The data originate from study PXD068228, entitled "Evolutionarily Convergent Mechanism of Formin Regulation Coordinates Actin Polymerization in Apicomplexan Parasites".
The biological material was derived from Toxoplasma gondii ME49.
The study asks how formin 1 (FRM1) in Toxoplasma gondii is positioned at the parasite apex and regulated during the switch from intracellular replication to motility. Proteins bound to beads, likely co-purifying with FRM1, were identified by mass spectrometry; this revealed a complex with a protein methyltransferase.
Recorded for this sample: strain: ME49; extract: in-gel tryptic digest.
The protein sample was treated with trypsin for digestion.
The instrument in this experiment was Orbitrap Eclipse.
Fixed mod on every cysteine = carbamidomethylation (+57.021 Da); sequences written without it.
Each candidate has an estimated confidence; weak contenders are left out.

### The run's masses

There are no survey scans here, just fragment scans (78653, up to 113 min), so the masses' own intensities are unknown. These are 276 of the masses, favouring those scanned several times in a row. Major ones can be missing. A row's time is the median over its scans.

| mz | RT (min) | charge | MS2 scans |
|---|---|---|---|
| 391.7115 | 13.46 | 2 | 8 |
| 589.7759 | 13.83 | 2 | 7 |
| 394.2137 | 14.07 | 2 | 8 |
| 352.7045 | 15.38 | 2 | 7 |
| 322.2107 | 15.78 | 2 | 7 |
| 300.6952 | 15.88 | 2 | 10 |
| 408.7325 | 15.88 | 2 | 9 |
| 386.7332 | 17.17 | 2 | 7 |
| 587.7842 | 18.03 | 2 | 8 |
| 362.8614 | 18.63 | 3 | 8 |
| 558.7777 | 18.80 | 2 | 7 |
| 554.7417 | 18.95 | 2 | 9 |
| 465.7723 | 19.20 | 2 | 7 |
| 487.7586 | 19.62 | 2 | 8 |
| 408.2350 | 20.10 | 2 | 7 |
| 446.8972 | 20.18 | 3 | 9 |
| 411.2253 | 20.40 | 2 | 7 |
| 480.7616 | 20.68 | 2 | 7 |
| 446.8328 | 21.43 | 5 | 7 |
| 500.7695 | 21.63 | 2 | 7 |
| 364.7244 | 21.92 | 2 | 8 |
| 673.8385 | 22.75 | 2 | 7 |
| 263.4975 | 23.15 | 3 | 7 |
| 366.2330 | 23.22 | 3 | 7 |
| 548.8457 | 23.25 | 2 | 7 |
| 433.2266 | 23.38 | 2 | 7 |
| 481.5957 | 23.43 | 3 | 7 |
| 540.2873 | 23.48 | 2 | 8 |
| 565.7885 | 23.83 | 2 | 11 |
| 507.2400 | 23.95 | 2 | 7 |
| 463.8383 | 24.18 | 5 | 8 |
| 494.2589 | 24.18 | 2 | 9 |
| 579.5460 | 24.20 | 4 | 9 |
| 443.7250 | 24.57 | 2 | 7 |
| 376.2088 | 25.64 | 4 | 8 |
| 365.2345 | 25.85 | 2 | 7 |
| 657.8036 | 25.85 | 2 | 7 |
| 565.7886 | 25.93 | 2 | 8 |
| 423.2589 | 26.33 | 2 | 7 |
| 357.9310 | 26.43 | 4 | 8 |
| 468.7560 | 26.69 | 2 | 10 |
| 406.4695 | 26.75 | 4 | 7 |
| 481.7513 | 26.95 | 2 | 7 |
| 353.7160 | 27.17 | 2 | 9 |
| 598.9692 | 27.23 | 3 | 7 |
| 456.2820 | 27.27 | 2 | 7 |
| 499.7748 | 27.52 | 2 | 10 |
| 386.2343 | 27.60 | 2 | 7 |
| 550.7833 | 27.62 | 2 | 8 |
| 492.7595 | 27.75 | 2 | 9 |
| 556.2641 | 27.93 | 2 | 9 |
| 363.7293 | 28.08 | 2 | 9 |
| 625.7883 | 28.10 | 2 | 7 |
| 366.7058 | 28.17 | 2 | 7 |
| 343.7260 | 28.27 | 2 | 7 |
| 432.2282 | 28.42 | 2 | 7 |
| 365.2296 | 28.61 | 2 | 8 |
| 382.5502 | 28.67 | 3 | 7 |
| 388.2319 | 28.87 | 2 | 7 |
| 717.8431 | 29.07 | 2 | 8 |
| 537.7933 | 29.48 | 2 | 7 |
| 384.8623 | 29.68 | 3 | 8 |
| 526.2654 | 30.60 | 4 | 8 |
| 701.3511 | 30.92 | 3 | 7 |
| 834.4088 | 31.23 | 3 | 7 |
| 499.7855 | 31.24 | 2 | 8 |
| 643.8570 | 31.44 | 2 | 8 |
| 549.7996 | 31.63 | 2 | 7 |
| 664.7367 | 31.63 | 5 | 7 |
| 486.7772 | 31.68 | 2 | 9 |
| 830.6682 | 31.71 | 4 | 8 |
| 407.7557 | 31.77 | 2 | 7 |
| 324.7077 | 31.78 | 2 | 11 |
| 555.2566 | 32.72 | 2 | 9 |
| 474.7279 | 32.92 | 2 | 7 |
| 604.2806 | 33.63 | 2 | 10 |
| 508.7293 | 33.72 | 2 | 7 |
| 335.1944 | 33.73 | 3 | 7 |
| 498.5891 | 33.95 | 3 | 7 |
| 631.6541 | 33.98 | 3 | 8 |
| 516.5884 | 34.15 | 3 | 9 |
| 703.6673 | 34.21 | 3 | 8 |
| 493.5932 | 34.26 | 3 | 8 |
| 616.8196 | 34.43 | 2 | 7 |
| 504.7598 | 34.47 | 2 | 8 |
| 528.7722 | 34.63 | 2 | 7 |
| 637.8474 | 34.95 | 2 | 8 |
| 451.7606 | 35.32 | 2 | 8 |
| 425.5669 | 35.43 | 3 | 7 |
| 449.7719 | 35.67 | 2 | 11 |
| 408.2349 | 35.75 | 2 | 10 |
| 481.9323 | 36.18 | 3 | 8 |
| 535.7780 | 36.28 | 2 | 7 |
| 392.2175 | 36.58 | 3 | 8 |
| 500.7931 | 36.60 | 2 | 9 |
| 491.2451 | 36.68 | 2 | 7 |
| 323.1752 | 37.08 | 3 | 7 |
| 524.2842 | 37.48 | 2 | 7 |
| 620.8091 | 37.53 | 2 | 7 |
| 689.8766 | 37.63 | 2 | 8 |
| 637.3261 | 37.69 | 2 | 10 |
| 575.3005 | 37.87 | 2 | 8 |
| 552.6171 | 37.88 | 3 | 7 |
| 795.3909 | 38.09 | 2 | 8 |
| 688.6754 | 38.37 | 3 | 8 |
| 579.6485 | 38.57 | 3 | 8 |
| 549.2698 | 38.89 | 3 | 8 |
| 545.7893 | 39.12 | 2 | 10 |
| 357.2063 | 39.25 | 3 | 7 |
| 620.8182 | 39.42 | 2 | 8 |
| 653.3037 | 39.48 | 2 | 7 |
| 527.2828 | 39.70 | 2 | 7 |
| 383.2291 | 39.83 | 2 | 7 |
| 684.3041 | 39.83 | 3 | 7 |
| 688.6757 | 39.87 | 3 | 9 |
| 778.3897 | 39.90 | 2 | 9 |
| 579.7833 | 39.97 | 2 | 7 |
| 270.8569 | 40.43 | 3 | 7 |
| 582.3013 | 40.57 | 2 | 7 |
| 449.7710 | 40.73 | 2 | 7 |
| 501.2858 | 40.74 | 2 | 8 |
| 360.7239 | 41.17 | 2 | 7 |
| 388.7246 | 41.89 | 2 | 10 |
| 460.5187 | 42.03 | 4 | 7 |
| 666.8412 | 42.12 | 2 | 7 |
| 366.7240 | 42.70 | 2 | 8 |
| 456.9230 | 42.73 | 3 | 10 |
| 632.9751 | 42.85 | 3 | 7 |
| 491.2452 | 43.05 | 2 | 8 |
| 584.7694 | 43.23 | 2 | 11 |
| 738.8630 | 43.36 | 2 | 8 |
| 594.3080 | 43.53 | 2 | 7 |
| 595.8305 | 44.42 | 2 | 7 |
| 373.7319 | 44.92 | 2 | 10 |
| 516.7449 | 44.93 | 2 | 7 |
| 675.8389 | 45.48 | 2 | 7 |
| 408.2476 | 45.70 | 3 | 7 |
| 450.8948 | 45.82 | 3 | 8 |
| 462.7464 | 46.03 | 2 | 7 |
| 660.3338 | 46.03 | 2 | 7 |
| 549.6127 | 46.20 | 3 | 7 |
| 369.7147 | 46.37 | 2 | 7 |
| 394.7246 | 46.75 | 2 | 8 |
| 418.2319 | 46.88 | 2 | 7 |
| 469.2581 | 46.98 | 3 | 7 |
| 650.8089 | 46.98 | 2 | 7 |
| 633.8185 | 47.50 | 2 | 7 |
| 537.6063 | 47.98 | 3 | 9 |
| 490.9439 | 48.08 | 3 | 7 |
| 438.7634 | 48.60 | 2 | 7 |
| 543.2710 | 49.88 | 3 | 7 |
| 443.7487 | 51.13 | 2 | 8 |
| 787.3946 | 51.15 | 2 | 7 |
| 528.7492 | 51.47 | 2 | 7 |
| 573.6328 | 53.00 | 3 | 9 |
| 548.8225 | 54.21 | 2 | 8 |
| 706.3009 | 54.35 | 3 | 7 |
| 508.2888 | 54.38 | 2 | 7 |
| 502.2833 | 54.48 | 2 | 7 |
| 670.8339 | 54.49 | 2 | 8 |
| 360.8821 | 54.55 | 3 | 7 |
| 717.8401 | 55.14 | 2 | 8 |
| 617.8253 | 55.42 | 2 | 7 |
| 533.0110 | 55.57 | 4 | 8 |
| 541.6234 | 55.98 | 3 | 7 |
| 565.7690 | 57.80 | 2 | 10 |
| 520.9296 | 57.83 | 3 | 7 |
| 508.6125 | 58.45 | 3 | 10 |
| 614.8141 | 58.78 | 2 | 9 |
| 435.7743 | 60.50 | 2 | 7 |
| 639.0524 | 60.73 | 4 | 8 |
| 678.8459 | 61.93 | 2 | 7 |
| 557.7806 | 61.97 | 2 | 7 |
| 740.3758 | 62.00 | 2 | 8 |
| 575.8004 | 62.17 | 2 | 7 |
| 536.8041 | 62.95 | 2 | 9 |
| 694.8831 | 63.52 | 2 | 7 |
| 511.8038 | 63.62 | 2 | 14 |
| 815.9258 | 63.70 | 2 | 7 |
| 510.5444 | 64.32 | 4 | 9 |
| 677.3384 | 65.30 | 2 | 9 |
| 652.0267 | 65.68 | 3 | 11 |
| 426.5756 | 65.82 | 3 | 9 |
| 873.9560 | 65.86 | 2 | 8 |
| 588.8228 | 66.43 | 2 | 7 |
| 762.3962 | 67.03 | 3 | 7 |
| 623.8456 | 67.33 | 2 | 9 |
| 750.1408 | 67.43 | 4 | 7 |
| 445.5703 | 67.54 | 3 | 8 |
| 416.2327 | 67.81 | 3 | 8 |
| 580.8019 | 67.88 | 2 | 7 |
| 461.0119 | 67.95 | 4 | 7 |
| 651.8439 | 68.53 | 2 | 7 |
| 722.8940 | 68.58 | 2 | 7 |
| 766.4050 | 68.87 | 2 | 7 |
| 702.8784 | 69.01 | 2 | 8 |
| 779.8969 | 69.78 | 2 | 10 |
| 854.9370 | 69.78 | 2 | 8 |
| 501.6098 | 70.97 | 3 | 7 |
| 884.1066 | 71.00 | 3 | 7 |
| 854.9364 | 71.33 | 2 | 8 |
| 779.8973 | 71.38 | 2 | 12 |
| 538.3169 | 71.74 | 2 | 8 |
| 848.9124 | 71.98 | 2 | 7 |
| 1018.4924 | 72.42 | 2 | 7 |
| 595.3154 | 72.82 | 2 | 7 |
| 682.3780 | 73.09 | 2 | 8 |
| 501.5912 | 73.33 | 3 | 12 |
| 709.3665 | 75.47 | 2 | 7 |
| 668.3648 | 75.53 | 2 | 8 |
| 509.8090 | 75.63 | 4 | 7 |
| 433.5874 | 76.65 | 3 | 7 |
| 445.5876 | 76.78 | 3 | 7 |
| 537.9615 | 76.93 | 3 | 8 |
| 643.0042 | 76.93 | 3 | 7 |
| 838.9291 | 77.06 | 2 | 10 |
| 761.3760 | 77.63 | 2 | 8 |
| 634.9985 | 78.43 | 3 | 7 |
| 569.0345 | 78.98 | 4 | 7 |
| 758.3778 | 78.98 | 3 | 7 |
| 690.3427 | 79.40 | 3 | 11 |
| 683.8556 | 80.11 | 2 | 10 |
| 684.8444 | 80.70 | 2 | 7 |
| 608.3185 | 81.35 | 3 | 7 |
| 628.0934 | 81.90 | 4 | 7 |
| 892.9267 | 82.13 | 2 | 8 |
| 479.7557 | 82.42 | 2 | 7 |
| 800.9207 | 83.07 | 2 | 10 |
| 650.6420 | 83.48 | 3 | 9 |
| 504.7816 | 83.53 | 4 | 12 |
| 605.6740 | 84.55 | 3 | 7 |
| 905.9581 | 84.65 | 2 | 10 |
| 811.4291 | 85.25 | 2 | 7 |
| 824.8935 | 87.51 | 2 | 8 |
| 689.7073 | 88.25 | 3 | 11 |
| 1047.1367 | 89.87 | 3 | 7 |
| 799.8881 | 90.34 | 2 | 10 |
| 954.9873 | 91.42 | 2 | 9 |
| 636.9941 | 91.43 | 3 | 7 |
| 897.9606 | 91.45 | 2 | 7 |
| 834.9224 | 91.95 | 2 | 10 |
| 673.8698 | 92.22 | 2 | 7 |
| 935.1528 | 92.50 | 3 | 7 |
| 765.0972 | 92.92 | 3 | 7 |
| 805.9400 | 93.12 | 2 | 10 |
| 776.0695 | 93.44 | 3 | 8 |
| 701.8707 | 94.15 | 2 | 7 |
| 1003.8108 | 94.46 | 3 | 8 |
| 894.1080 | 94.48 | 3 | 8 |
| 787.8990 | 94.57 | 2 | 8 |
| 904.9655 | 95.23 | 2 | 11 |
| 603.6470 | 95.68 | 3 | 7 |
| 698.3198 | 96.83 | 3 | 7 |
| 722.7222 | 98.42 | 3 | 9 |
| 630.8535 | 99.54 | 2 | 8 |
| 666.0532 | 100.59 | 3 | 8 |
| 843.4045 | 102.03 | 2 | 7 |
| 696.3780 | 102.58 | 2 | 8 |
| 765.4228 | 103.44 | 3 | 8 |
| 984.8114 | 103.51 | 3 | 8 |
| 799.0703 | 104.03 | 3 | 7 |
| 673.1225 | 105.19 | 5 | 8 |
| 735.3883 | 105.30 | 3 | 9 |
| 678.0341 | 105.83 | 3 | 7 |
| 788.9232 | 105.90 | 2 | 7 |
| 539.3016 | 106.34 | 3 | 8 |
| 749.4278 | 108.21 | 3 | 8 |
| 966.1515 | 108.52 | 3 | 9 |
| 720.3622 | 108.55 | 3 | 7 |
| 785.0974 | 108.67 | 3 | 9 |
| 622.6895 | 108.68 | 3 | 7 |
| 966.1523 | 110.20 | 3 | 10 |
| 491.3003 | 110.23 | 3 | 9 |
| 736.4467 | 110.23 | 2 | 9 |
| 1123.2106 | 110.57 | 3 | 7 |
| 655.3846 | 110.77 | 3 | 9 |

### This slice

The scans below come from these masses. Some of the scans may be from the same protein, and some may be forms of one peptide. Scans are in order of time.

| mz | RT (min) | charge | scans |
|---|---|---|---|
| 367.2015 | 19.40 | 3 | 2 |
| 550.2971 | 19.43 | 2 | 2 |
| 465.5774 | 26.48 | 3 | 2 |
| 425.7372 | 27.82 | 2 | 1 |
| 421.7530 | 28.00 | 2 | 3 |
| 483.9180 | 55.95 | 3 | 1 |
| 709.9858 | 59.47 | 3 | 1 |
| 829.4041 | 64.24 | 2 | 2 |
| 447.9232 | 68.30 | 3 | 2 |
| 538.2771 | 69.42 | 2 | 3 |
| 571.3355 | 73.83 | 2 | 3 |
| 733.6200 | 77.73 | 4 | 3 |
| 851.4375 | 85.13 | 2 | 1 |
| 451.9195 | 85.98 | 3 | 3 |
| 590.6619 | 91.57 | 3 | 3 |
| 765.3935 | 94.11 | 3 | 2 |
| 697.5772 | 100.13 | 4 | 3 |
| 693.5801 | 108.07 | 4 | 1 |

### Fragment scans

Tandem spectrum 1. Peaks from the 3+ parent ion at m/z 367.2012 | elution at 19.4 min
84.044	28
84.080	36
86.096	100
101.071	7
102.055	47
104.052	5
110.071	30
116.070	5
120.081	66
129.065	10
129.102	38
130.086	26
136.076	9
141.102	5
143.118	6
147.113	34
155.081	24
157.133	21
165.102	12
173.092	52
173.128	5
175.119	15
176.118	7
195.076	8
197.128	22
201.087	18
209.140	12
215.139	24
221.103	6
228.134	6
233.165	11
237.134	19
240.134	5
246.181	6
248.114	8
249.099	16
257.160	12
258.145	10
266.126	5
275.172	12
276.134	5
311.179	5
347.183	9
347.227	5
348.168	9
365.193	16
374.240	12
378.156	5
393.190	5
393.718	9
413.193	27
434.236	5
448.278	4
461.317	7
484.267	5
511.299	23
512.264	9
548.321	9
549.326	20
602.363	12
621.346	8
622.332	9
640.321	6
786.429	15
Peak annotations: 147.113 -> y1 +K; 275.172 -> y2 +Q; 374.240 -> y3 +V; 511.299 -> y4 +H; 786.429 -> y6 +FQ; 393.718 -> y6^2; 201.087 -> b2 +AE; 129.102 -> y1-H2O; 130.086 -> y1-NH3; 257.160 -> y2-H2O; 258.145 -> y2-NH3; 622.332 -> y5-NH3; 173.092 -> a2; 209.140 -> HV-CO internal; 228.134 -> VQ internal; 237.134 -> HV internal; 266.126 -> QH internal; 276.134 -> FQ internal; 365.193 -> QHV internal; 413.193 -> FQH internal; 512.264 -> FQHV internal; 84.044 -> Imm-E-H2O; 84.080 -> Imm-K-NH3; 86.096 -> Imm-L/I; 101.071 -> Imm-Q; 102.055 -> Imm-E; 110.071 -> Imm-H; 120.081 -> Imm-F
Hits: {"AEIFQHVQK": "99%"}

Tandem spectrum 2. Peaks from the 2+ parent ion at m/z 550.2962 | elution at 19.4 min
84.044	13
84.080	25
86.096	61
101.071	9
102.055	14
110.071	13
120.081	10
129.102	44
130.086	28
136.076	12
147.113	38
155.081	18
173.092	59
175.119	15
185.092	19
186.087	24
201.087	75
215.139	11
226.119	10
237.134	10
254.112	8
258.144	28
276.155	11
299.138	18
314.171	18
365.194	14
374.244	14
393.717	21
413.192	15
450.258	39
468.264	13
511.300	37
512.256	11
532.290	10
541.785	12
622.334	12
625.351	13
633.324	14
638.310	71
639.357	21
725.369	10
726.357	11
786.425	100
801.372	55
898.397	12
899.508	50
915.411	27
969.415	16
The same neutral mass as scan 1, at another charge and at about the same time. Shared peaks include that scan's b2, y1, y3, y4, y6 and y6^2.
Peak annotations: 147.113 -> y1 +K; 374.244 -> y3 +VQ; 511.300 -> y4 +H; 639.357 -> y5 +Q; 786.425 -> y6 +F; 393.717 -> y6^2; 899.508 -> y7 +I; 450.258 -> y7^2; 201.087 -> b2 +AE; 314.171 -> b3 +I; 726.357 -> b6 +FQH; 129.102 -> y1-H2O; 130.086 -> y1-NH3; 258.144 -> y2-NH3; 622.334 -> y5-NH3; 173.092 -> a2; 541.785 -> precursor-NH3^2; 237.134 -> HV internal; 365.194 -> QHV internal; 413.192 -> FQH internal; 84.044 -> Imm-E-H2O; 84.080 -> Imm-K-NH3; 86.096 -> Imm-L/I; 101.071 -> Imm-Q; 102.055 -> Imm-E; 110.071 -> Imm-H; 120.081 -> Imm-F
Hits: {"AEIFQHVQK": "99%"}

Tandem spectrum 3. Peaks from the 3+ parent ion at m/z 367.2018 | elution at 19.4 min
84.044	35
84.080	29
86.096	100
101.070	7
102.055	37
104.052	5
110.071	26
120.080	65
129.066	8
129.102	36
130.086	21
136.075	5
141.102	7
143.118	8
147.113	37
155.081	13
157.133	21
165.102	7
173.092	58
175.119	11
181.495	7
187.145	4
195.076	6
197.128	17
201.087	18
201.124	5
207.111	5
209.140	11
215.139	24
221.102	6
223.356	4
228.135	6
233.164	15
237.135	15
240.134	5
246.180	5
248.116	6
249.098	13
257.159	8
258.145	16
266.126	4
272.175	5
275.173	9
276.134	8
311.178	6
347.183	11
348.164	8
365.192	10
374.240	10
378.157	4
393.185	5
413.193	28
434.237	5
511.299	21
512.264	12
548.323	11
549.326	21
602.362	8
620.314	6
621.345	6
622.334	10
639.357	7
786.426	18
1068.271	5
The same precursor as scan 1 and at about the same time. Shared peaks include scan 1's b2, y1, y2, y3, y4 and y6.
Peak annotations: 147.113 -> y1 +K; 275.173 -> y2 +Q; 374.240 -> y3 +V; 511.299 -> y4 +H; 639.357 -> y5 +Q; 786.426 -> y6 +F; 201.087 -> b2 +AE; 129.102 -> y1-H2O; 130.086 -> y1-NH3; 257.159 -> y2-H2O; 258.145 -> y2-NH3; 622.334 -> y5-NH3; 173.092 -> a2; 209.140 -> HV-CO internal; 228.135 -> VQ internal; 237.135 -> HV internal; 266.126 -> QH internal; 276.134 -> FQ internal; 365.192 -> QHV internal; 413.193 -> FQH internal; 512.264 -> FQHV internal; 84.044 -> Imm-E-H2O; 84.080 -> Imm-K-NH3; 86.096 -> Imm-L/I; 101.070 -> Imm-Q; 102.055 -> Imm-E; 110.071 -> Imm-H; 120.080 -> Imm-F
Hits: {"AEIFQHVQK": "99%"}

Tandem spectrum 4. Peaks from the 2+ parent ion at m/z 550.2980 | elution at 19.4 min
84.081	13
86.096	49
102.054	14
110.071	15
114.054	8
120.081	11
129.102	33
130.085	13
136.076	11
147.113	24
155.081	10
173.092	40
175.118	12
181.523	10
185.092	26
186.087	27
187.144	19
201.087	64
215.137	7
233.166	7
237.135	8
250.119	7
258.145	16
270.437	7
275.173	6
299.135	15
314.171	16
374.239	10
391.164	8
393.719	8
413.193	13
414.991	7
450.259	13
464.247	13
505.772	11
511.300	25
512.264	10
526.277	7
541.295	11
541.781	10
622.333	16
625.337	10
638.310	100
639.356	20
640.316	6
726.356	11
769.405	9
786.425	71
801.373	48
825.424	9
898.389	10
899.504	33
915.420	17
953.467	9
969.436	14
Same neutral mass as scan 1, at another charge and at about the same time. Shared peaks include scan 1's b2, y1, y2, y3, y4, y6 and y6^2.
Peak annotations: 147.113 -> y1 +K; 275.173 -> y2 +Q; 374.239 -> y3 +V; 511.300 -> y4 +H; 639.356 -> y5 +Q; 786.425 -> y6 +F; 393.719 -> y6^2; 899.504 -> y7 +I; 450.259 -> y7^2; 201.087 -> b2 +AE; 314.171 -> b3 +I; 726.356 -> b6 +FQH; 825.424 -> b7 +V; 129.102 -> y1-H2O; 130.085 -> y1-NH3; 258.145 -> y2-NH3; 622.333 -> y5-NH3; 769.405 -> y6-NH3; 505.772 -> y8-H2O^2; 173.092 -> a2; 541.295 -> precursor-H2O^2; 541.781 -> precursor-NH3^2; 237.135 -> HV internal; 413.193 -> FQH internal; 512.264 -> FQHV internal; 526.277 -> IFQH internal; 84.081 -> Imm-K-NH3; 86.096 -> Imm-L/I; 102.054 -> Imm-E; 110.071 -> Imm-H; 120.081 -> Imm-F
Hits: {"AEIFQHVQK": "99%"}

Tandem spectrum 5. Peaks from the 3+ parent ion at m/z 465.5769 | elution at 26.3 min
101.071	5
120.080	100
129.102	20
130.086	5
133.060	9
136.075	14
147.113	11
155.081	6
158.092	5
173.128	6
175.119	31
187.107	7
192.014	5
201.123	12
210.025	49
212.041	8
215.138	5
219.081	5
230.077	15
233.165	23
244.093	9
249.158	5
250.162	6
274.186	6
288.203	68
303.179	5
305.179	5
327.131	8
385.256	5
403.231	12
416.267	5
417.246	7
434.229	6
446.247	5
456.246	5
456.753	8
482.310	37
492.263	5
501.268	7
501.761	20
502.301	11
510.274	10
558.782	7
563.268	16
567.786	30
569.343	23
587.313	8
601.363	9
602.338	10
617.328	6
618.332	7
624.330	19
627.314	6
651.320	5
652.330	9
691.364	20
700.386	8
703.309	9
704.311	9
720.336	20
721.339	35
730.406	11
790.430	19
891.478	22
Peak annotations: 147.113 -> y1 +K; 305.179 -> y3 +GT; 434.229 -> y4 +E; 563.268 -> y5 +E; 691.364 -> y6 +K; 790.430 -> y7 +V; 891.478 -> y8 +T; 446.247 -> y8^2; 510.274 -> y9^2 +Q; 567.786 -> y10^2 +D; 624.330 -> y11^2 +L; 129.102 -> y1-H2O; 130.086 -> y1-NH3; 501.268 -> y9-H2O^2; 501.761 -> y9-NH3^2; 558.782 -> y10-H2O^2; 233.165 -> a2; 101.071 -> Imm-Q; 120.080 -> Imm-F
Hits: {"FLDQTVKEEGTK": "99%"}
Likely interfering peptide: GGDMSPPLR [z=2] - 175.119 -> y1; 230.077 -> b3; 288.203 -> y2; 385.256 -> y3; 482.310 -> y4; 569.343 -> y5; 700.386 -> y6

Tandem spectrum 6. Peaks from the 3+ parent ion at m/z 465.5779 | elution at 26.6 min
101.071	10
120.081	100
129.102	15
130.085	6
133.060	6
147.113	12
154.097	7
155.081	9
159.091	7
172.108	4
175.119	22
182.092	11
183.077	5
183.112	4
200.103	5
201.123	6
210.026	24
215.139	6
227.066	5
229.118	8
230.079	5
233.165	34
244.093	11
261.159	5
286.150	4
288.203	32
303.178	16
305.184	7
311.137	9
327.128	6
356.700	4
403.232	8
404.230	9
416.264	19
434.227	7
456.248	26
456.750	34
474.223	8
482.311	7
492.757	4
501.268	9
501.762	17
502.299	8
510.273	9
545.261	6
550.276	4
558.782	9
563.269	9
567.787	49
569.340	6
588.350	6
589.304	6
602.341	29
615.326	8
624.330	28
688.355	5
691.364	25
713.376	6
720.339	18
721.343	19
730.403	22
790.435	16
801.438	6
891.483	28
Same precursor as scan 5 and at about the same time. The peaks in common include that scan's y4, y5, y6, y7, y8, y9^2, y10^2 and y11^2.
Peak annotations: 147.113 -> y1 +K; 305.184 -> y3 +GT; 434.227 -> y4 +E; 563.269 -> y5 +E; 691.364 -> y6 +K; 790.435 -> y7 +V; 891.483 -> y8 +T; 510.273 -> y9^2 +Q; 567.787 -> y10^2 +D; 624.330 -> y11^2 +L; 261.159 -> b2 +FL; 129.102 -> y1-H2O; 130.085 -> y1-NH3; 545.261 -> y5-H2O; 501.268 -> y9-H2O^2; 501.762 -> y9-NH3^2; 558.782 -> y10-H2O^2; 615.326 -> y11-H2O^2; 233.165 -> a2; 183.112 -> TV-H2O internal; 201.123 -> TV internal; 229.118 -> LD internal; 244.093 -> DQ internal; 101.071 -> Imm-Q; 120.081 -> Imm-F
Hits: {"FLDQTVKEEGTK": "99%"}

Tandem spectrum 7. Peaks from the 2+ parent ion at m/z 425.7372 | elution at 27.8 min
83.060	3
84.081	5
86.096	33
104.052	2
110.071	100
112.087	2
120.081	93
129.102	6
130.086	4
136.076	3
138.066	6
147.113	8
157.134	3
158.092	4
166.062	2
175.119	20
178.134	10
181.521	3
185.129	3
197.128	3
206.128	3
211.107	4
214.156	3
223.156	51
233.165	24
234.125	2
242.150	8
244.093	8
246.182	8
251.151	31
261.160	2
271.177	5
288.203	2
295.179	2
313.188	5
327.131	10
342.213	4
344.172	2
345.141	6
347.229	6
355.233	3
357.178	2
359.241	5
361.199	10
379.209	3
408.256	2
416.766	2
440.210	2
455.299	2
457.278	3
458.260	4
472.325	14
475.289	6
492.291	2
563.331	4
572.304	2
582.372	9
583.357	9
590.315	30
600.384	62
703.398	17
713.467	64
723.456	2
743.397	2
Compared with scan 5, the neutral mass is about 544.25 Da lighter. Recurring here: that scan's y1. Shifted by that mass: scan 5's y7 to 246.182 (y2 here), y8 to 347.229 (y3 here).
Peak annotations: 147.113 -> y1 +K; 246.182 -> y2 +V; 347.229 -> y3 +T; 475.289 -> y4 +Q; 590.315 -> y5 +D; 703.398 -> y6 +L; 261.160 -> b2 +FL; 129.102 -> y1-H2O; 130.086 -> y1-NH3; 457.278 -> y4-H2O; 458.260 -> y4-NH3; 572.304 -> y5-H2O; 233.165 -> a2; 327.131 -> DQT-H2O internal; 345.141 -> DQT internal; 357.178 -> LDQ internal; 84.081 -> Imm-K-NH3; 86.096 -> Imm-L/I; 120.081 -> Imm-F
Hits: {"FLDQTVK": "99%"}

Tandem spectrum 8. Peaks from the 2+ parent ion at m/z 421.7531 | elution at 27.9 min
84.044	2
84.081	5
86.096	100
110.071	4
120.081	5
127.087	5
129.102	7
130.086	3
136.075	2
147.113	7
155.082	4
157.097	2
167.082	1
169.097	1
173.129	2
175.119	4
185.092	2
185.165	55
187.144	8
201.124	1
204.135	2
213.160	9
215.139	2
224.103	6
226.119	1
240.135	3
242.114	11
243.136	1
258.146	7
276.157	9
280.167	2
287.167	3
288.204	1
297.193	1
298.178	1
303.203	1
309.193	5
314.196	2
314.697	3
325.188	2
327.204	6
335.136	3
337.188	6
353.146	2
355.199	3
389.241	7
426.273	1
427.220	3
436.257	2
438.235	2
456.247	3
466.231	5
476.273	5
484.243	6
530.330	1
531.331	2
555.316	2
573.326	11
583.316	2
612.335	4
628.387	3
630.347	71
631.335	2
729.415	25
Peak annotations: 147.113 -> y1 +K; 276.157 -> y2 +E; 389.241 -> y3 +L; 476.273 -> y4 +S; 573.326 -> y5 +P; 287.167 -> y5^2; 630.347 -> y6 +G; 729.415 -> y7 +V; 213.160 -> b2 +IV; 129.102 -> y1-H2O; 130.086 -> y1-NH3; 258.146 -> y2-H2O; 555.316 -> y5-H2O; 612.335 -> y6-H2O; 436.257 -> b5-H2O; 185.165 -> a2; 127.087 -> GP-CO internal; 155.082 -> GP internal; 157.097 -> VG internal; 167.082 -> PS-H2O internal; 173.129 -> SL-CO internal; 185.092 -> PS internal; 201.124 -> SL internal; 215.139 -> LE-CO internal; 224.103 -> GPS-H2O internal; 242.114 -> GPS internal; 243.136 -> LE internal; 280.167 -> PSL-H2O internal; 298.178 -> PSL internal; 355.199 -> GPSL internal; 427.220 -> PSLE internal; 84.044 -> Imm-E-H2O; 84.081 -> Imm-K-NH3; 86.096 -> Imm-L/I
Hits: {"IVGPSLEK": "99%"}

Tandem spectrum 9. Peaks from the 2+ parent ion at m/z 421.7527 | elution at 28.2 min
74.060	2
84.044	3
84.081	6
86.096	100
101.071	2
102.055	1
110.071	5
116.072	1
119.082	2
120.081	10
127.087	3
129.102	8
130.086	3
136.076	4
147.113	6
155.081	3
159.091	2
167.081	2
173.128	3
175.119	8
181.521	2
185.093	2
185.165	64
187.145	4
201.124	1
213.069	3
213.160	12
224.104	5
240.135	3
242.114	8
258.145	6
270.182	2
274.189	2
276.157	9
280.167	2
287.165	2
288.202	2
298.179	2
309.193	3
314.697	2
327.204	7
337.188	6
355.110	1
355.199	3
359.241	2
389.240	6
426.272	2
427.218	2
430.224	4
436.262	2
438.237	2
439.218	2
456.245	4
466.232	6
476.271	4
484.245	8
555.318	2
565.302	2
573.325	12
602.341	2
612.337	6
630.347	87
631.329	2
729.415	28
Same precursor as scan 8 and at about the same time. Shared peaks include that scan's y1, y2, y3, y4, y5, y5^2, y6 and y7.
Peak annotations: 147.113 -> y1 +K; 276.157 -> y2 +E; 389.240 -> y3 +L; 476.271 -> y4 +S; 573.325 -> y5 +P; 287.165 -> y5^2; 630.347 -> y6 +G; 729.415 -> y7 +V; 213.160 -> b2 +IV; 270.182 -> b3 +G; 129.102 -> y1-H2O; 130.086 -> y1-NH3; 258.145 -> y2-H2O; 555.318 -> y5-H2O; 612.337 -> y6-H2O; 185.165 -> a2; 127.087 -> GP-CO internal; 155.081 -> GP internal; 167.081 -> PS-H2O internal; 173.128 -> SL-CO internal; 185.093 -> PS internal; 201.124 -> SL internal; 224.104 -> GPS-H2O internal; 242.114 -> GPS internal; 280.167 -> PSL-H2O internal; 298.179 -> PSL internal; 355.199 -> GPSL internal; 427.218 -> PSLE internal; 84.044 -> Imm-E-H2O; 84.081 -> Imm-K-NH3; 86.096 -> Imm-L/I; 102.055 -> Imm-E
Hits: {"IVGPSLEK": "99%"}

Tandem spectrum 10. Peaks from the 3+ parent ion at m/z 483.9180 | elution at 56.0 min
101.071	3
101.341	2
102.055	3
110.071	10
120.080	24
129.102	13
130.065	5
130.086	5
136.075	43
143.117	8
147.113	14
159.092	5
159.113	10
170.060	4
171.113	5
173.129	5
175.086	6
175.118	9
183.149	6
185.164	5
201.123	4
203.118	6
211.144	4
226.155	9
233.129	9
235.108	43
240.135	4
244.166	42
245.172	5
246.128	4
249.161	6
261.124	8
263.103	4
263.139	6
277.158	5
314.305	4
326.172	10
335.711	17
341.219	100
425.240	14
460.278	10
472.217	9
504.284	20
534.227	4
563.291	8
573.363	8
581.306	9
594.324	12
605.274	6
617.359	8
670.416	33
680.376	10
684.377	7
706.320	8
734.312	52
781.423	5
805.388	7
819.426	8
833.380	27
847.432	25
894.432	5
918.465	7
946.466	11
Peak annotations: 147.113 -> y1 +K; 244.166 -> y2 +P; 341.219 -> y3 +P; 171.113 -> y3^2; 504.284 -> y4 +Y; 617.359 -> y5 +L; 594.324 -> y10^2; 263.103 -> b2 +DF; 534.227 -> b4 +DR; 605.274 -> b5 +A; 734.312 -> b6 +E; 833.380 -> b7 +V; 946.466 -> b8 +L; 129.102 -> y1-H2O; 130.086 -> y1-NH3; 226.155 -> y2-H2O; 235.108 -> a2; 706.320 -> a6; 805.388 -> a7; 918.465 -> a8; 233.129 -> YP-CO internal; 261.124 -> YP internal; 472.217 -> DRAE internal; 102.055 -> Imm-E; 120.080 -> Imm-F; 136.075 -> Imm-Y
Hits: {"DFDRAEVLYPPK": "99%"}

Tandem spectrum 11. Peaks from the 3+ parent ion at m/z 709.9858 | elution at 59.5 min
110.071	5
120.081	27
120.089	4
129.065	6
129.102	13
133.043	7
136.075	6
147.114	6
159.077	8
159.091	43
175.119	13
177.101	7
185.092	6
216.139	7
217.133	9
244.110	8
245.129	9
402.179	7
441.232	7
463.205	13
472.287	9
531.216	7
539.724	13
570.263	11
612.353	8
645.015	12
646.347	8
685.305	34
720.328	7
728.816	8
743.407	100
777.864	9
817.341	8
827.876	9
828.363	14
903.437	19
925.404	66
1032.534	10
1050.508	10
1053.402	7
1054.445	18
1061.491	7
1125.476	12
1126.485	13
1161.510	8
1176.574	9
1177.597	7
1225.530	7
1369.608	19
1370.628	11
Peak annotations: 175.119 -> y1 +R; 472.287 -> y4 +PIS; 646.347 -> y6 +SS; 743.407 -> y7 +P; 903.437 -> y8 +C; 1050.508 -> y9 +F; 539.724 -> b9^2; 1225.530 -> b10 +F; 245.129 -> y2-NH3; 531.216 -> b9-NH3^2; 1161.510 -> b10-CH4SO; 925.404 -> b16-NH3^2; 177.101 -> a2; 185.092 -> PS internal; 110.071 -> Imm-H; 120.081 -> Imm-F; 133.043 -> Imm-C(cam)
Hits: {"GFLM(+15.99)QHSNM(+15.99)FCPSSPISR": "90%"}
Likely interfering peptide: SAWGATPSPFAEPEEHEER [z=3] - 159.077 -> b2; 402.179 -> b4; 570.263 -> y4; 1054.445 -> y8; 1125.476 -> y9; 1369.608 -> y11

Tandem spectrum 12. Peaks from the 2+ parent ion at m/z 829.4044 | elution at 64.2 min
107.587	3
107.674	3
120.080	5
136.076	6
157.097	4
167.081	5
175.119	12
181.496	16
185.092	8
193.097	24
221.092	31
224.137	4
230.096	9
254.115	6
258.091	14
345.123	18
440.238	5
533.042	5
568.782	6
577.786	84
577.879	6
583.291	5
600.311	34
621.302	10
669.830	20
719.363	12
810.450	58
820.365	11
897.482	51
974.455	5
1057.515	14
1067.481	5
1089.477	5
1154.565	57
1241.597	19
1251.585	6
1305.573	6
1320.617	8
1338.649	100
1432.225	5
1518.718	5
Peak annotations: 175.119 -> y1 +R; 600.311 -> y5; 810.450 -> y7 +PL; 897.482 -> y8 +S; 1057.515 -> y9 +C; 1154.565 -> y10 +P; 577.786 -> y10^2; 1241.597 -> y11 +S; 621.302 -> y11^2; 1338.649 -> y12 +P; 669.830 -> y12^2; 719.363 -> y13^2 +V; 221.092 -> b2 +GY; 440.238 -> y8-H2O^2; 568.782 -> y10-H2O^2; 583.291 -> b6-H2O; 193.097 -> a2; 157.097 -> PS-CO internal; 167.081 -> PS-H2O internal; 185.092 -> PS internal; 230.096 -> PC-CO internal; 258.091 -> PC internal; 345.123 -> SPC internal; 136.076 -> Imm-Y
Hits: {"GYVPSPCSPLPVNDR": "99%"}

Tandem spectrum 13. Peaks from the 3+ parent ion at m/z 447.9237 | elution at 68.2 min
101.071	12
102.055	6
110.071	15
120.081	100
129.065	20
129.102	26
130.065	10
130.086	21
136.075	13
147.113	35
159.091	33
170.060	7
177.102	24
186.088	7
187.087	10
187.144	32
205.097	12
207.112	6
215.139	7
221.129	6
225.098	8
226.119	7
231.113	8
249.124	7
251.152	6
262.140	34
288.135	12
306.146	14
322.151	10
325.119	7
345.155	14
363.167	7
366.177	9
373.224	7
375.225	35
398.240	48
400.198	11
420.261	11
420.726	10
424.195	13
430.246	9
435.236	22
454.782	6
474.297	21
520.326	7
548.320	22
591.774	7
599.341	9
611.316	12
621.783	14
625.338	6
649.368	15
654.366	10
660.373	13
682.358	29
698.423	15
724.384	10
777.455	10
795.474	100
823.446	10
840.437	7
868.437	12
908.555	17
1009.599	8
Peak annotations: 147.113 -> y1 +K; 698.423 -> y6; 795.474 -> y7 +P; 398.240 -> y7^2; 908.555 -> y8 +L; 454.782 -> y8^2; 1009.599 -> y9 +T; 129.065 -> b2 +AG; 186.088 -> b3 +G; 868.437 -> b9; 129.102 -> y1-H2O; 130.086 -> y1-NH3; 777.455 -> y7-H2O; 101.071 -> a2; 840.437 -> a9; 288.135 -> GFT-H2O internal; 306.146 -> GFT internal; 322.151 -> PSH internal; 363.167 -> GGFT internal; 435.236 -> LPSH internal; 548.320 -> PSHLL internal; 649.368 -> PSHLLT internal; 110.071 -> Imm-H; 120.081 -> Imm-F
Hits: {"AGGFTLPSHLLTK": "99%"}

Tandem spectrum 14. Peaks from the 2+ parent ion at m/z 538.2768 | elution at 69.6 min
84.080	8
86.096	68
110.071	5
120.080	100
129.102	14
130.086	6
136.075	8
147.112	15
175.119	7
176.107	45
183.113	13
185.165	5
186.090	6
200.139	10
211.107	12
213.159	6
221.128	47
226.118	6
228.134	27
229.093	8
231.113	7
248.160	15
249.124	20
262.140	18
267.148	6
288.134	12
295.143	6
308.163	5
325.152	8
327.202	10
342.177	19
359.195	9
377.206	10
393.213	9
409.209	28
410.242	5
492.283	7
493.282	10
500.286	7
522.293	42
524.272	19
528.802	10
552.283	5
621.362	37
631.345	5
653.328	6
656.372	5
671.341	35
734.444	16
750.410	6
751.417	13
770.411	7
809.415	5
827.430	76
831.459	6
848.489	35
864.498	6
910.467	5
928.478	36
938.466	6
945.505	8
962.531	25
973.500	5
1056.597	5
Peak annotations: 147.112 -> y1 +K; 248.160 -> y2 +T; 377.206 -> y3 +E; 524.272 -> y4 +F; 671.341 -> y5 +F; 770.411 -> y6 +V; 827.430 -> y7 +G; 928.478 -> y8 +T; 249.124 -> b2 +FT; 552.283 -> b5 +GVF; 129.102 -> y1-H2O; 130.086 -> y1-NH3; 359.195 -> y3-H2O; 653.328 -> y5-H2O; 809.415 -> y7-H2O; 910.467 -> y8-H2O; 231.113 -> b2-H2O; 288.134 -> b3-H2O; 221.128 -> a2; 267.148 -> FF-CO internal; 295.143 -> FF internal; 84.080 -> Imm-K-NH3; 120.080 -> Imm-F
Hits: {"FTGVFFETK": "99%"}

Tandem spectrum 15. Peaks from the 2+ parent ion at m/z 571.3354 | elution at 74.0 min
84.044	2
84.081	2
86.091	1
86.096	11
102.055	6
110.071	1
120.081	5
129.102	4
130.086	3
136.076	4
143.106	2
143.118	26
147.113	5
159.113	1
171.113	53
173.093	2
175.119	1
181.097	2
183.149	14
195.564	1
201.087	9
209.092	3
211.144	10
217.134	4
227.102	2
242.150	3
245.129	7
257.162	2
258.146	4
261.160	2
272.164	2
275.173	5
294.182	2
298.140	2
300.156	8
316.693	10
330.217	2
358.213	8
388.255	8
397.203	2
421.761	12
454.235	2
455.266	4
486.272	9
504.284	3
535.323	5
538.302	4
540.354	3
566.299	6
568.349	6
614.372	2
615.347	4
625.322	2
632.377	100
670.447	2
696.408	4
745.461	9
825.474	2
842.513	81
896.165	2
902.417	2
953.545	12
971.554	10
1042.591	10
Peak annotations: 147.113 -> y1 +K; 275.173 -> y2 +Q; 388.255 -> y3 +L; 535.323 -> y4 +F; 632.377 -> y5 +P; 316.693 -> y5^2; 745.461 -> y6 +L; 842.513 -> y7 +P; 421.761 -> y7^2; 971.554 -> y8 +E; 1042.591 -> y9 +A; 171.113 -> b2 +VA; 300.156 -> b3 +E; 129.102 -> y1-H2O; 130.086 -> y1-NH3; 257.162 -> y2-H2O; 258.146 -> y2-NH3; 615.347 -> y5-NH3; 953.545 -> y8-H2O; 143.118 -> a2; 272.164 -> a3; 173.093 -> AE-CO internal; 183.149 -> PL-CO internal; 201.087 -> AE internal; 209.092 -> EP-H2O internal; 211.144 -> PL internal; 217.134 -> PF-CO internal; 227.102 -> EP internal; 242.150 -> LQ internal; 245.129 -> PF internal; 261.160 -> FL internal; 298.140 -> AEP internal; 358.213 -> LPF internal; 455.266 -> PLPF internal; 486.272 -> PFLQ internal; 568.349 -> PLPFL internal; 696.408 -> PLPFLQ internal; 84.044 -> Imm-E-H2O; 84.081 -> Imm-K-NH3; 86.096 -> Imm-L/I; 102.055 -> Imm-E; 120.081 -> Imm-F
Hits: {"VAEPLPFLQK": "99%"}

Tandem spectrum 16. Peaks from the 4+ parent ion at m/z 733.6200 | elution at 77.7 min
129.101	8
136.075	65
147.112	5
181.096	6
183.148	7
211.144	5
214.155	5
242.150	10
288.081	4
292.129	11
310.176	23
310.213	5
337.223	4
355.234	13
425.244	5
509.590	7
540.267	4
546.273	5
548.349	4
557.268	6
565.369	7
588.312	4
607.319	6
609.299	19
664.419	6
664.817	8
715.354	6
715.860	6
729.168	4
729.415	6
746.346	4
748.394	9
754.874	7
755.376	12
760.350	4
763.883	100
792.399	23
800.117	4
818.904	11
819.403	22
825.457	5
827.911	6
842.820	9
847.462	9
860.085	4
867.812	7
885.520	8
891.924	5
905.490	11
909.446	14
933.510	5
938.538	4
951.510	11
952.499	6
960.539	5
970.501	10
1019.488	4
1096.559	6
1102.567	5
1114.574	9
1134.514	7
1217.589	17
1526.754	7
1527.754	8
Peak annotations: 147.112 -> y1 +K; 310.176 -> y2 +Y; 970.501 -> y8; 607.319 -> y10^2 +SR; 715.354 -> y12^2 +SE; 1526.754 -> y13 +P; 763.883 -> y13^2; 509.590 -> y13^3; 827.911 -> y14^2 +Q; 909.446 -> y15^2 +Y; 1019.488 -> y17^2 +GY; 1134.514 -> y19^2 +DD; 242.150 -> b2 +QL; 355.234 -> b3 +L; 565.369 -> b5 +PL; 951.510 -> b9; 1114.574 -> b10 +Y; 129.101 -> y1-H2O; 754.874 -> y13-H2O^2; 755.376 -> y13-NH3^2; 818.904 -> y14-H2O^2; 819.403 -> y14-NH3^2; 337.223 -> b3-H2O; 548.349 -> b5-NH3; 933.510 -> b9-H2O; 1096.559 -> b10-H2O; 214.155 -> a2; 183.148 -> LP-CO internal; 211.144 -> LP internal; 288.081 -> DDG internal; 292.129 -> YQ internal; 310.213 -> PLV internal; 540.267 -> PLVDD internal; 557.268 -> PSESR internal; 136.075 -> Imm-Y; 715.860 -> y12^2 13C; 1527.754 -> y13 13C
Hits: {"QLLPLVDDGYYQPSESRPPTHLDYK": "99%"}

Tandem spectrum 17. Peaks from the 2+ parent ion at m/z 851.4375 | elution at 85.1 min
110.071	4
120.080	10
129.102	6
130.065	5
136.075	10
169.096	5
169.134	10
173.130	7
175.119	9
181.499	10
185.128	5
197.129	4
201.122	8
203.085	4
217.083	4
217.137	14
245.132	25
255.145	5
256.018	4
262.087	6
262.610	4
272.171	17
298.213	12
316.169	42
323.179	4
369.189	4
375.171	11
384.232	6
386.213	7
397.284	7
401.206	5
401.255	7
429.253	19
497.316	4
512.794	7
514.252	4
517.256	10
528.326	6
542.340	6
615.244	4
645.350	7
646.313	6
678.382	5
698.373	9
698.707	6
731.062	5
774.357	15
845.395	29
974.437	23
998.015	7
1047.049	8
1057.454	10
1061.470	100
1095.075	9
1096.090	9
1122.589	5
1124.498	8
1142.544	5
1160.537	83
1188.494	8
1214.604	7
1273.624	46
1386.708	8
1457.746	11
Peak annotations: 175.119 -> y1 +R; 272.171 -> y2 +P; 386.213 -> y3 +N; 517.256 -> y4 +M; 774.357 -> y6 +QE; 845.395 -> y7 +A; 974.437 -> y8 +E; 1061.470 -> y9 +S; 1160.537 -> y10 +V; 1273.624 -> y11 +L; 1386.708 -> y12 +L; 1457.746 -> y13 +A; 245.132 -> b2 +LM; 316.169 -> b3 +A; 429.253 -> b4 +L; 542.340 -> b5 +L; 255.145 -> y2-NH3; 369.189 -> y3-NH3; 217.137 -> a2; 401.255 -> a4; 185.128 -> AL internal; 203.085 -> MA internal; 217.083 -> SE internal; 298.213 -> ALL internal; 397.284 -> ALLV internal
Hits: {"LMALLVSEAQEMNPR": "99%"}

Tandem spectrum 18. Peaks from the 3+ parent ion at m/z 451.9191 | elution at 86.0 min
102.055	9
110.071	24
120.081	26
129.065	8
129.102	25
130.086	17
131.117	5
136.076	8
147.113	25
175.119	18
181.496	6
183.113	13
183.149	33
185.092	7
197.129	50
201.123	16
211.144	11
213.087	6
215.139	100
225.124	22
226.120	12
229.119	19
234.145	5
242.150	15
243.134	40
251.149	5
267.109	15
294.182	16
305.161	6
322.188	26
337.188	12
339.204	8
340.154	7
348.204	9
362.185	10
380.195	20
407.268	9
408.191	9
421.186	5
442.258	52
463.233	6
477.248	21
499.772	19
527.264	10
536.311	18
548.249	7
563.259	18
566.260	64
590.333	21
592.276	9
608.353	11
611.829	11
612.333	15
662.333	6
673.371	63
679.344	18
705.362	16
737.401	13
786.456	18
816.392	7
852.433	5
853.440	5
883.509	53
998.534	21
Peak annotations: 147.113 -> y1 +K; 294.182 -> y2 +F; 407.268 -> y3 +L; 536.311 -> y4 +E; 673.371 -> y5 +H; 337.188 -> y5^2; 786.456 -> y6 +I; 883.509 -> y7 +P; 442.258 -> y7^2; 998.534 -> y8 +D; 499.772 -> y8^2; 243.134 -> b2 +IE; 129.102 -> y1-H2O; 130.086 -> y1-NH3; 611.829 -> y10-H2O^2; 225.124 -> b2-H2O; 215.139 -> a2; 183.149 -> PI-CO internal; 185.092 -> DP-CO internal; 201.123 -> ID-CO internal; 211.144 -> PI internal; 213.087 -> DP internal; 229.119 -> ID internal; 251.149 -> IH internal; 267.109 -> HE internal; 348.204 -> PIH internal; 362.185 -> IHE-H2O internal; 380.195 -> IHE internal; 463.233 -> DPIH internal; 477.248 -> PIHE internal; 527.264 -> HELF internal; 590.333 -> PIHEL internal; 737.401 -> PIHELF internal; 102.055 -> Imm-E; 110.071 -> Imm-H; 120.081 -> Imm-F; 612.333 -> y10-H2O^2 13C
Hits: {"IEIDPIHELFK": "99%"}

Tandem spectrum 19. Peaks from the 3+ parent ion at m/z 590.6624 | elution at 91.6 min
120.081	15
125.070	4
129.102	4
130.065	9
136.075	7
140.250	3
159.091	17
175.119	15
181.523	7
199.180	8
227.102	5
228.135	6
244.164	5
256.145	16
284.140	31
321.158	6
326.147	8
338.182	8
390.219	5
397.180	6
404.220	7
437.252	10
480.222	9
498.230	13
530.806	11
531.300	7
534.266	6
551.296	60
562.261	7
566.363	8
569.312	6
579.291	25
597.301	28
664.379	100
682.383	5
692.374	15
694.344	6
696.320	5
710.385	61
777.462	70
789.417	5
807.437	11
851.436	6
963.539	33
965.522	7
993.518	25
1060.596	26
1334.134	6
Peak annotations: 175.119 -> y1 +R; 338.182 -> y2 +Y; 437.252 -> y3 +V; 551.296 -> y4 +N; 664.379 -> y5 +L; 777.462 -> y6 +L; 963.539 -> y7 +W; 1060.596 -> y8 +P; 530.806 -> y8^2; 326.147 -> b3 +TSH; 397.180 -> b4 +A; 498.230 -> b5 +T; 597.301 -> b6 +V; 710.385 -> b7 +L; 807.437 -> b8 +P; 404.220 -> b8^2; 993.518 -> b9 +W; 321.158 -> y2-NH3; 534.266 -> y4-NH3; 480.222 -> b5-H2O; 579.291 -> b6-H2O; 692.374 -> b7-H2O; 965.522 -> a9; 228.135 -> LN internal; 256.145 -> PW-CO internal; 284.140 -> PW internal; 136.075 -> Imm-Y; 159.091 -> Imm-W
Hits: {"TSHATVLPWLLNVYR": "99%"}

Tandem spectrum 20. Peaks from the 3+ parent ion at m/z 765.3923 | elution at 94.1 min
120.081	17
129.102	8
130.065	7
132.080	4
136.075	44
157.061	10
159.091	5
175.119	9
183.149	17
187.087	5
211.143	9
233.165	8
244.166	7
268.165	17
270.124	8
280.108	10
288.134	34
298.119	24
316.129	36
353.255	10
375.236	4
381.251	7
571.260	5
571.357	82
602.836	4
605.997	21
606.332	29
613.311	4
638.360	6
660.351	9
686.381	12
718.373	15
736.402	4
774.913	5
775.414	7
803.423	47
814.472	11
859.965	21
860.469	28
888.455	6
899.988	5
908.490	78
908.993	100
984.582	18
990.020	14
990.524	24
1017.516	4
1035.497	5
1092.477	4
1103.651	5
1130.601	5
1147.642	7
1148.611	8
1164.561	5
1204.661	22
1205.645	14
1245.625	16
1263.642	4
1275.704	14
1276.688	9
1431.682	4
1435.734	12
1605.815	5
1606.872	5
Peak annotations: 175.119 -> y1 +R; 375.236 -> y3 +LS; 571.357 -> y5 +PV; 686.381 -> y6 +D; 814.472 -> y7 +K; 984.582 -> y9 +GL; 1147.642 -> y10 +Y; 1204.661 -> y11 +G; 602.836 -> y11^2; 1275.704 -> y12 +A; 638.360 -> y12^2; 1435.734 -> y13 +C; 718.373 -> y13^2; 774.913 -> y14^2 +L; 803.423 -> y15^2 +G; 859.965 -> y16^2 +L; 908.490 -> y17^2 +P; 605.997 -> y17^3; 990.020 -> y18^2 +Y; 660.351 -> y18^3; 316.129 -> b2 +EW; 899.988 -> y17-NH3^2; 298.119 -> b2-H2O; 288.134 -> a2; 183.149 -> PL-CO internal; 211.143 -> PL internal; 268.165 -> PLG internal; 381.251 -> PLGL internal; 136.075 -> Imm-Y; 159.091 -> Imm-W; 606.332 -> y17^3 13C; 775.414 -> y14^2 13C; 860.469 -> y16^2 13C; 908.993 -> y17^2 13C; 990.524 -> y18^2 13C
Hits: {"EWYPLGLCAGYGLKDPVLSR": "99%"}

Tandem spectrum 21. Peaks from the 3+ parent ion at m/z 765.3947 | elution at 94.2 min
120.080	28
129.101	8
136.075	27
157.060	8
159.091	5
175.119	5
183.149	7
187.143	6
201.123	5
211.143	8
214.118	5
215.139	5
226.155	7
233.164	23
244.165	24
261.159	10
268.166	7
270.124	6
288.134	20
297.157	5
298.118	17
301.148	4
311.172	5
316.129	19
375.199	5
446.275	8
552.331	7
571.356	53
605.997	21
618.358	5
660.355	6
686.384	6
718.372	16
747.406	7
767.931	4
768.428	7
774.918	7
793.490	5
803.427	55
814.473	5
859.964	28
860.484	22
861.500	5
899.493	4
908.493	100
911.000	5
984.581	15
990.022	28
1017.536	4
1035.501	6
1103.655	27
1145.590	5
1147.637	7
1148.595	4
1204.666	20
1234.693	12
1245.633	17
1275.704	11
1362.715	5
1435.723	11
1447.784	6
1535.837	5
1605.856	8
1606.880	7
The same precursor as scan 20 and at about the same time. The peaks in common include scan 20's y13^2, y14^2, y15^2, y16^2, y17^2, y17^3, y18^2 and y18^3.
Peak annotations: 175.119 -> y1 +R; 571.356 -> y5; 686.384 -> y6 +D; 814.473 -> y7 +K; 984.581 -> y9 +GL; 1147.637 -> y10 +Y; 1204.666 -> y11 +G; 1275.704 -> y12 +A; 1435.723 -> y13 +C; 718.372 -> y13^2; 774.918 -> y14^2 +L; 1605.856 -> y15 +G; 803.427 -> y15^2; 859.964 -> y16^2 +L; 908.493 -> y17^2 +P; 605.997 -> y17^3; 990.022 -> y18^2 +Y; 660.355 -> y18^3; 316.129 -> b2 +EW; 899.493 -> y17-H2O^2; 298.118 -> b2-H2O; 288.134 -> a2; 183.149 -> PL-CO internal; 201.123 -> LS internal; 211.143 -> PL internal; 268.166 -> PLG internal; 136.075 -> Imm-Y; 159.091 -> Imm-W
Hits: {"EWYPLGLCAGYGLKDPVLSR": "99%"}

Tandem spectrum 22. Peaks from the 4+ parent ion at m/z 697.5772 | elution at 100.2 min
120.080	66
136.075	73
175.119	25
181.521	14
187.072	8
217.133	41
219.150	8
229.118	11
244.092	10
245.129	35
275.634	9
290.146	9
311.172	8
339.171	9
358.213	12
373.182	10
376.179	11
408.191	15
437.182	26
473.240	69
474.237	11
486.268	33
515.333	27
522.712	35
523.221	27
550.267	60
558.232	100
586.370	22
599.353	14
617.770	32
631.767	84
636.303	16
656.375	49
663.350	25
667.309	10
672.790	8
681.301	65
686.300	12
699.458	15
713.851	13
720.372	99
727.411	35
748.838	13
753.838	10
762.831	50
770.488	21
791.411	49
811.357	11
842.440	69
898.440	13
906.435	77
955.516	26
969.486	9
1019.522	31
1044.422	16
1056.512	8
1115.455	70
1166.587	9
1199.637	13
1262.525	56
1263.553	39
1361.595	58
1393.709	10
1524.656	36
Peak annotations: 175.119 -> y1 +R; 290.146 -> y2 +D; 437.182 -> y3 +M(+15.99); 550.267 -> y4 +L; 275.634 -> y4^2; 663.350 -> y5 +L; 720.372 -> y6 +G; 791.411 -> y7 +A; 906.435 -> y8 +D; 1019.522 -> y9 +L; 1166.587 -> y10 +F; 713.851 -> y12^2 +YP; 686.300 -> b5; 1044.422 -> b8 +QDD; 522.712 -> b8^2; 1115.455 -> b9 +A; 558.232 -> b9^2; 1262.525 -> b10 +F; 631.767 -> b10^2; 1361.595 -> b11 +V; 681.301 -> b11^2; 1524.656 -> b12 +Y; 762.831 -> b12^2; 811.357 -> b13^2 +P; 373.182 -> y3-CH4SO; 486.268 -> y4-CH4SO; 599.353 -> y5-CH4SO; 656.375 -> y6-CH4SO; 727.411 -> y7-CH4SO; 842.440 -> y8-CH4SO; 955.516 -> y9-CH4SO; 1199.637 -> y11-CH4SO; 672.790 -> b11-NH3^2; 187.072 -> DA internal; 217.133 -> PF-CO internal; 229.118 -> LD internal; 244.092 -> QD internal; 245.129 -> PF internal; 358.213 -> PFL internal; 408.191 -> YPF internal; 473.240 -> PFLD internal; 120.080 -> Imm-F; 136.075 -> Imm-Y
Hits: {"THHFYQDDAFVYPFLDAGLLM(+15.99)DR": "99%"}

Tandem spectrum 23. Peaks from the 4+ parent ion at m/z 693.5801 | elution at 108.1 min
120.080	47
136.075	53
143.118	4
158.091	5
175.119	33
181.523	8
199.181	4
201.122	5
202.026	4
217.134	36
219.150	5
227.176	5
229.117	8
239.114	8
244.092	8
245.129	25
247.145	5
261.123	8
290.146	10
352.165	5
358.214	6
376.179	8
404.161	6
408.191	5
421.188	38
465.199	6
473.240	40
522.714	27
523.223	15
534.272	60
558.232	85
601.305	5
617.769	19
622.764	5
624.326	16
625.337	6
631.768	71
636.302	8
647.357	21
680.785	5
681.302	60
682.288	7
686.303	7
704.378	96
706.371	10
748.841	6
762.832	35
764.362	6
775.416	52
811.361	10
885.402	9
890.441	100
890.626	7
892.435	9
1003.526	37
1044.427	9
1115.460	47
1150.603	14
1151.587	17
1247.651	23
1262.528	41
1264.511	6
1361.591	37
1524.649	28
Relative to scan 22, the neutral mass is about 15.99 Da lighter. The peaks in common include scan 22's b10^2, b11, b11^2, b12, b12^2, b13^2, y1 and y2. Shifted by that mass: scan 22's y3 to 421.188, y4 to 534.272, y5 to 647.357, y6 to 704.378, y7 to 775.416.
Peak annotations: 175.119 -> y1 +R; 290.146 -> y2 +D; 421.188 -> y3 +M; 534.272 -> y4 +L; 647.357 -> y5 +L; 704.378 -> y6 +G; 775.416 -> y7 +A; 890.441 -> y8 +D; 1003.526 -> y9 +L; 1150.603 -> y10 +F; 1247.651 -> y11 +P; 624.326 -> y11^2; 239.114 -> b2 +TH; 686.303 -> b5 +HFY; 465.199 -> b7^2 +QD; 1044.427 -> b8 +D; 522.714 -> b8^2; 1115.460 -> b9 +A; 558.232 -> b9^2; 1262.528 -> b10 +F; 631.768 -> b10^2; 1361.591 -> b11 +V; 681.302 -> b11^2; 1524.649 -> b12 +Y; 762.832 -> b12^2; 811.361 -> b13^2 +P; 158.091 -> y1-NH3; 404.161 -> y3-NH3; 622.764 -> b10-H2O^2; 199.181 -> LL-CO internal; 201.122 -> LD-CO internal; 217.134 -> PF-CO internal; 219.150 -> FV-CO internal; 227.176 -> LL internal; 229.117 -> LD internal; 244.092 -> QD internal; 245.129 -> PF internal; 247.145 -> FV internal; 261.123 -> YP internal; 358.214 -> PFL internal; 408.191 -> YPF internal; 473.240 -> PFLD internal; 120.080 -> Imm-F; 136.075 -> Imm-Y
Hits: {"THHFYQDDAFVYPFLDAGLLMDR": "99%"}

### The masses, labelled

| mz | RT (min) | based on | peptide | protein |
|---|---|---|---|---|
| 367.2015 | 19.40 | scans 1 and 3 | AEIFQHVQK | Transmembrane protein (A0A125YZ44) |
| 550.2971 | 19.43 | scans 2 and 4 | AEIFQHVQK | Transmembrane protein (A0A125YZ44) |
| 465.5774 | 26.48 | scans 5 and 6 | FLDQTVKEEGTK | N-acetylgalactosaminide beta-1,3-galactosyltransferase (S8FAQ9) |
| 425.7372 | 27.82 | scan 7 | FLDQTVK | N-acetylgalactosaminide beta-1,3-galactosyltransferase (S8FAQ9) |
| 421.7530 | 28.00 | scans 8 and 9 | IVGPSLEK | N-acetylgalactosaminide beta-1,3-galactosyltransferase (S8FAQ9) |
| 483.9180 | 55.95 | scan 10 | DFDRAEVLYPPK | N-acetylgalactosaminide beta-1,3-galactosyltransferase (S8FAQ9) |
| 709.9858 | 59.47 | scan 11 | GFLM(+15.99)QHSNM(+15.99)FCPSSPISR | N-acetylgalactosaminide beta-1,3-galactosyltransferase (S8FAQ9) |
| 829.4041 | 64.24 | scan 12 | GYVPSPCSPLPVNDR | Transmembrane protein (A0A125YZ44) |
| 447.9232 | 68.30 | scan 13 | AGGFTLPSHLLTK | Transmembrane protein (A0A125YZ44) |
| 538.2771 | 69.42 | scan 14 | FTGVFFETK | Transmembrane protein (A0A125YZ44) |
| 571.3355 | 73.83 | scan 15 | VAEPLPFLQK | N-acetylgalactosaminide beta-1,3-galactosyltransferase (S8FAQ9) |
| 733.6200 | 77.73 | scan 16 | QLLPLVDDGYYQPSESRPPTHLDYK | Transmembrane protein (A0A125YZ44) |
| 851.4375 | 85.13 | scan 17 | LMALLVSEAQEMNPR | N-acetylgalactosaminide beta-1,3-galactosyltransferase (S8FAQ9) |
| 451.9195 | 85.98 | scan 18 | IEIDPIHELFK | N-acetylgalactosaminide beta-1,3-galactosyltransferase (S8FAQ9) |
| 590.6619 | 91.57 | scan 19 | TSHATVLPWLLNVYR | N-acetylgalactosaminide beta-1,3-galactosyltransferase (S8FAQ9) |
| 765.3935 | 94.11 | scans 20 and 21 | EWYPLGLCAGYGLKDPVLSR | N-acetylgalactosaminide beta-1,3-galactosyltransferase (S8FAQ9) |
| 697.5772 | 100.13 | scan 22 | THHFYQDDAFVYPFLDAGLLM(+15.99)DR | N-acetylgalactosaminide beta-1,3-galactosyltransferase (S8FAQ9) |
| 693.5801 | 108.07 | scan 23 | THHFYQDDAFVYPFLDAGLLMDR | N-acetylgalactosaminide beta-1,3-galactosyltransferase (S8FAQ9) |

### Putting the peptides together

- Scans 1, 2, 3, 4, 12, 13, 14 and 16: 5 peptides of Transmembrane protein (TGME49_266090, A0A125YZ44). These scans cover residues 60-74, 102-119, 171-183 and 188-212 of its 451 residues.
- Scans 5, 6, 7, 8, 9, 10, 11, 15, 17, 18, 19, 20, 21, 22 and 23: 11 peptides of N-acetylgalactosaminide beta-1,3-galactosyltransferase (TGME49_239752, S8FAQ9). These scans cover residues 67-76, 125-139, 157-179, 182-224, 229-240, 245-255 and 262-291 of its 905 residues.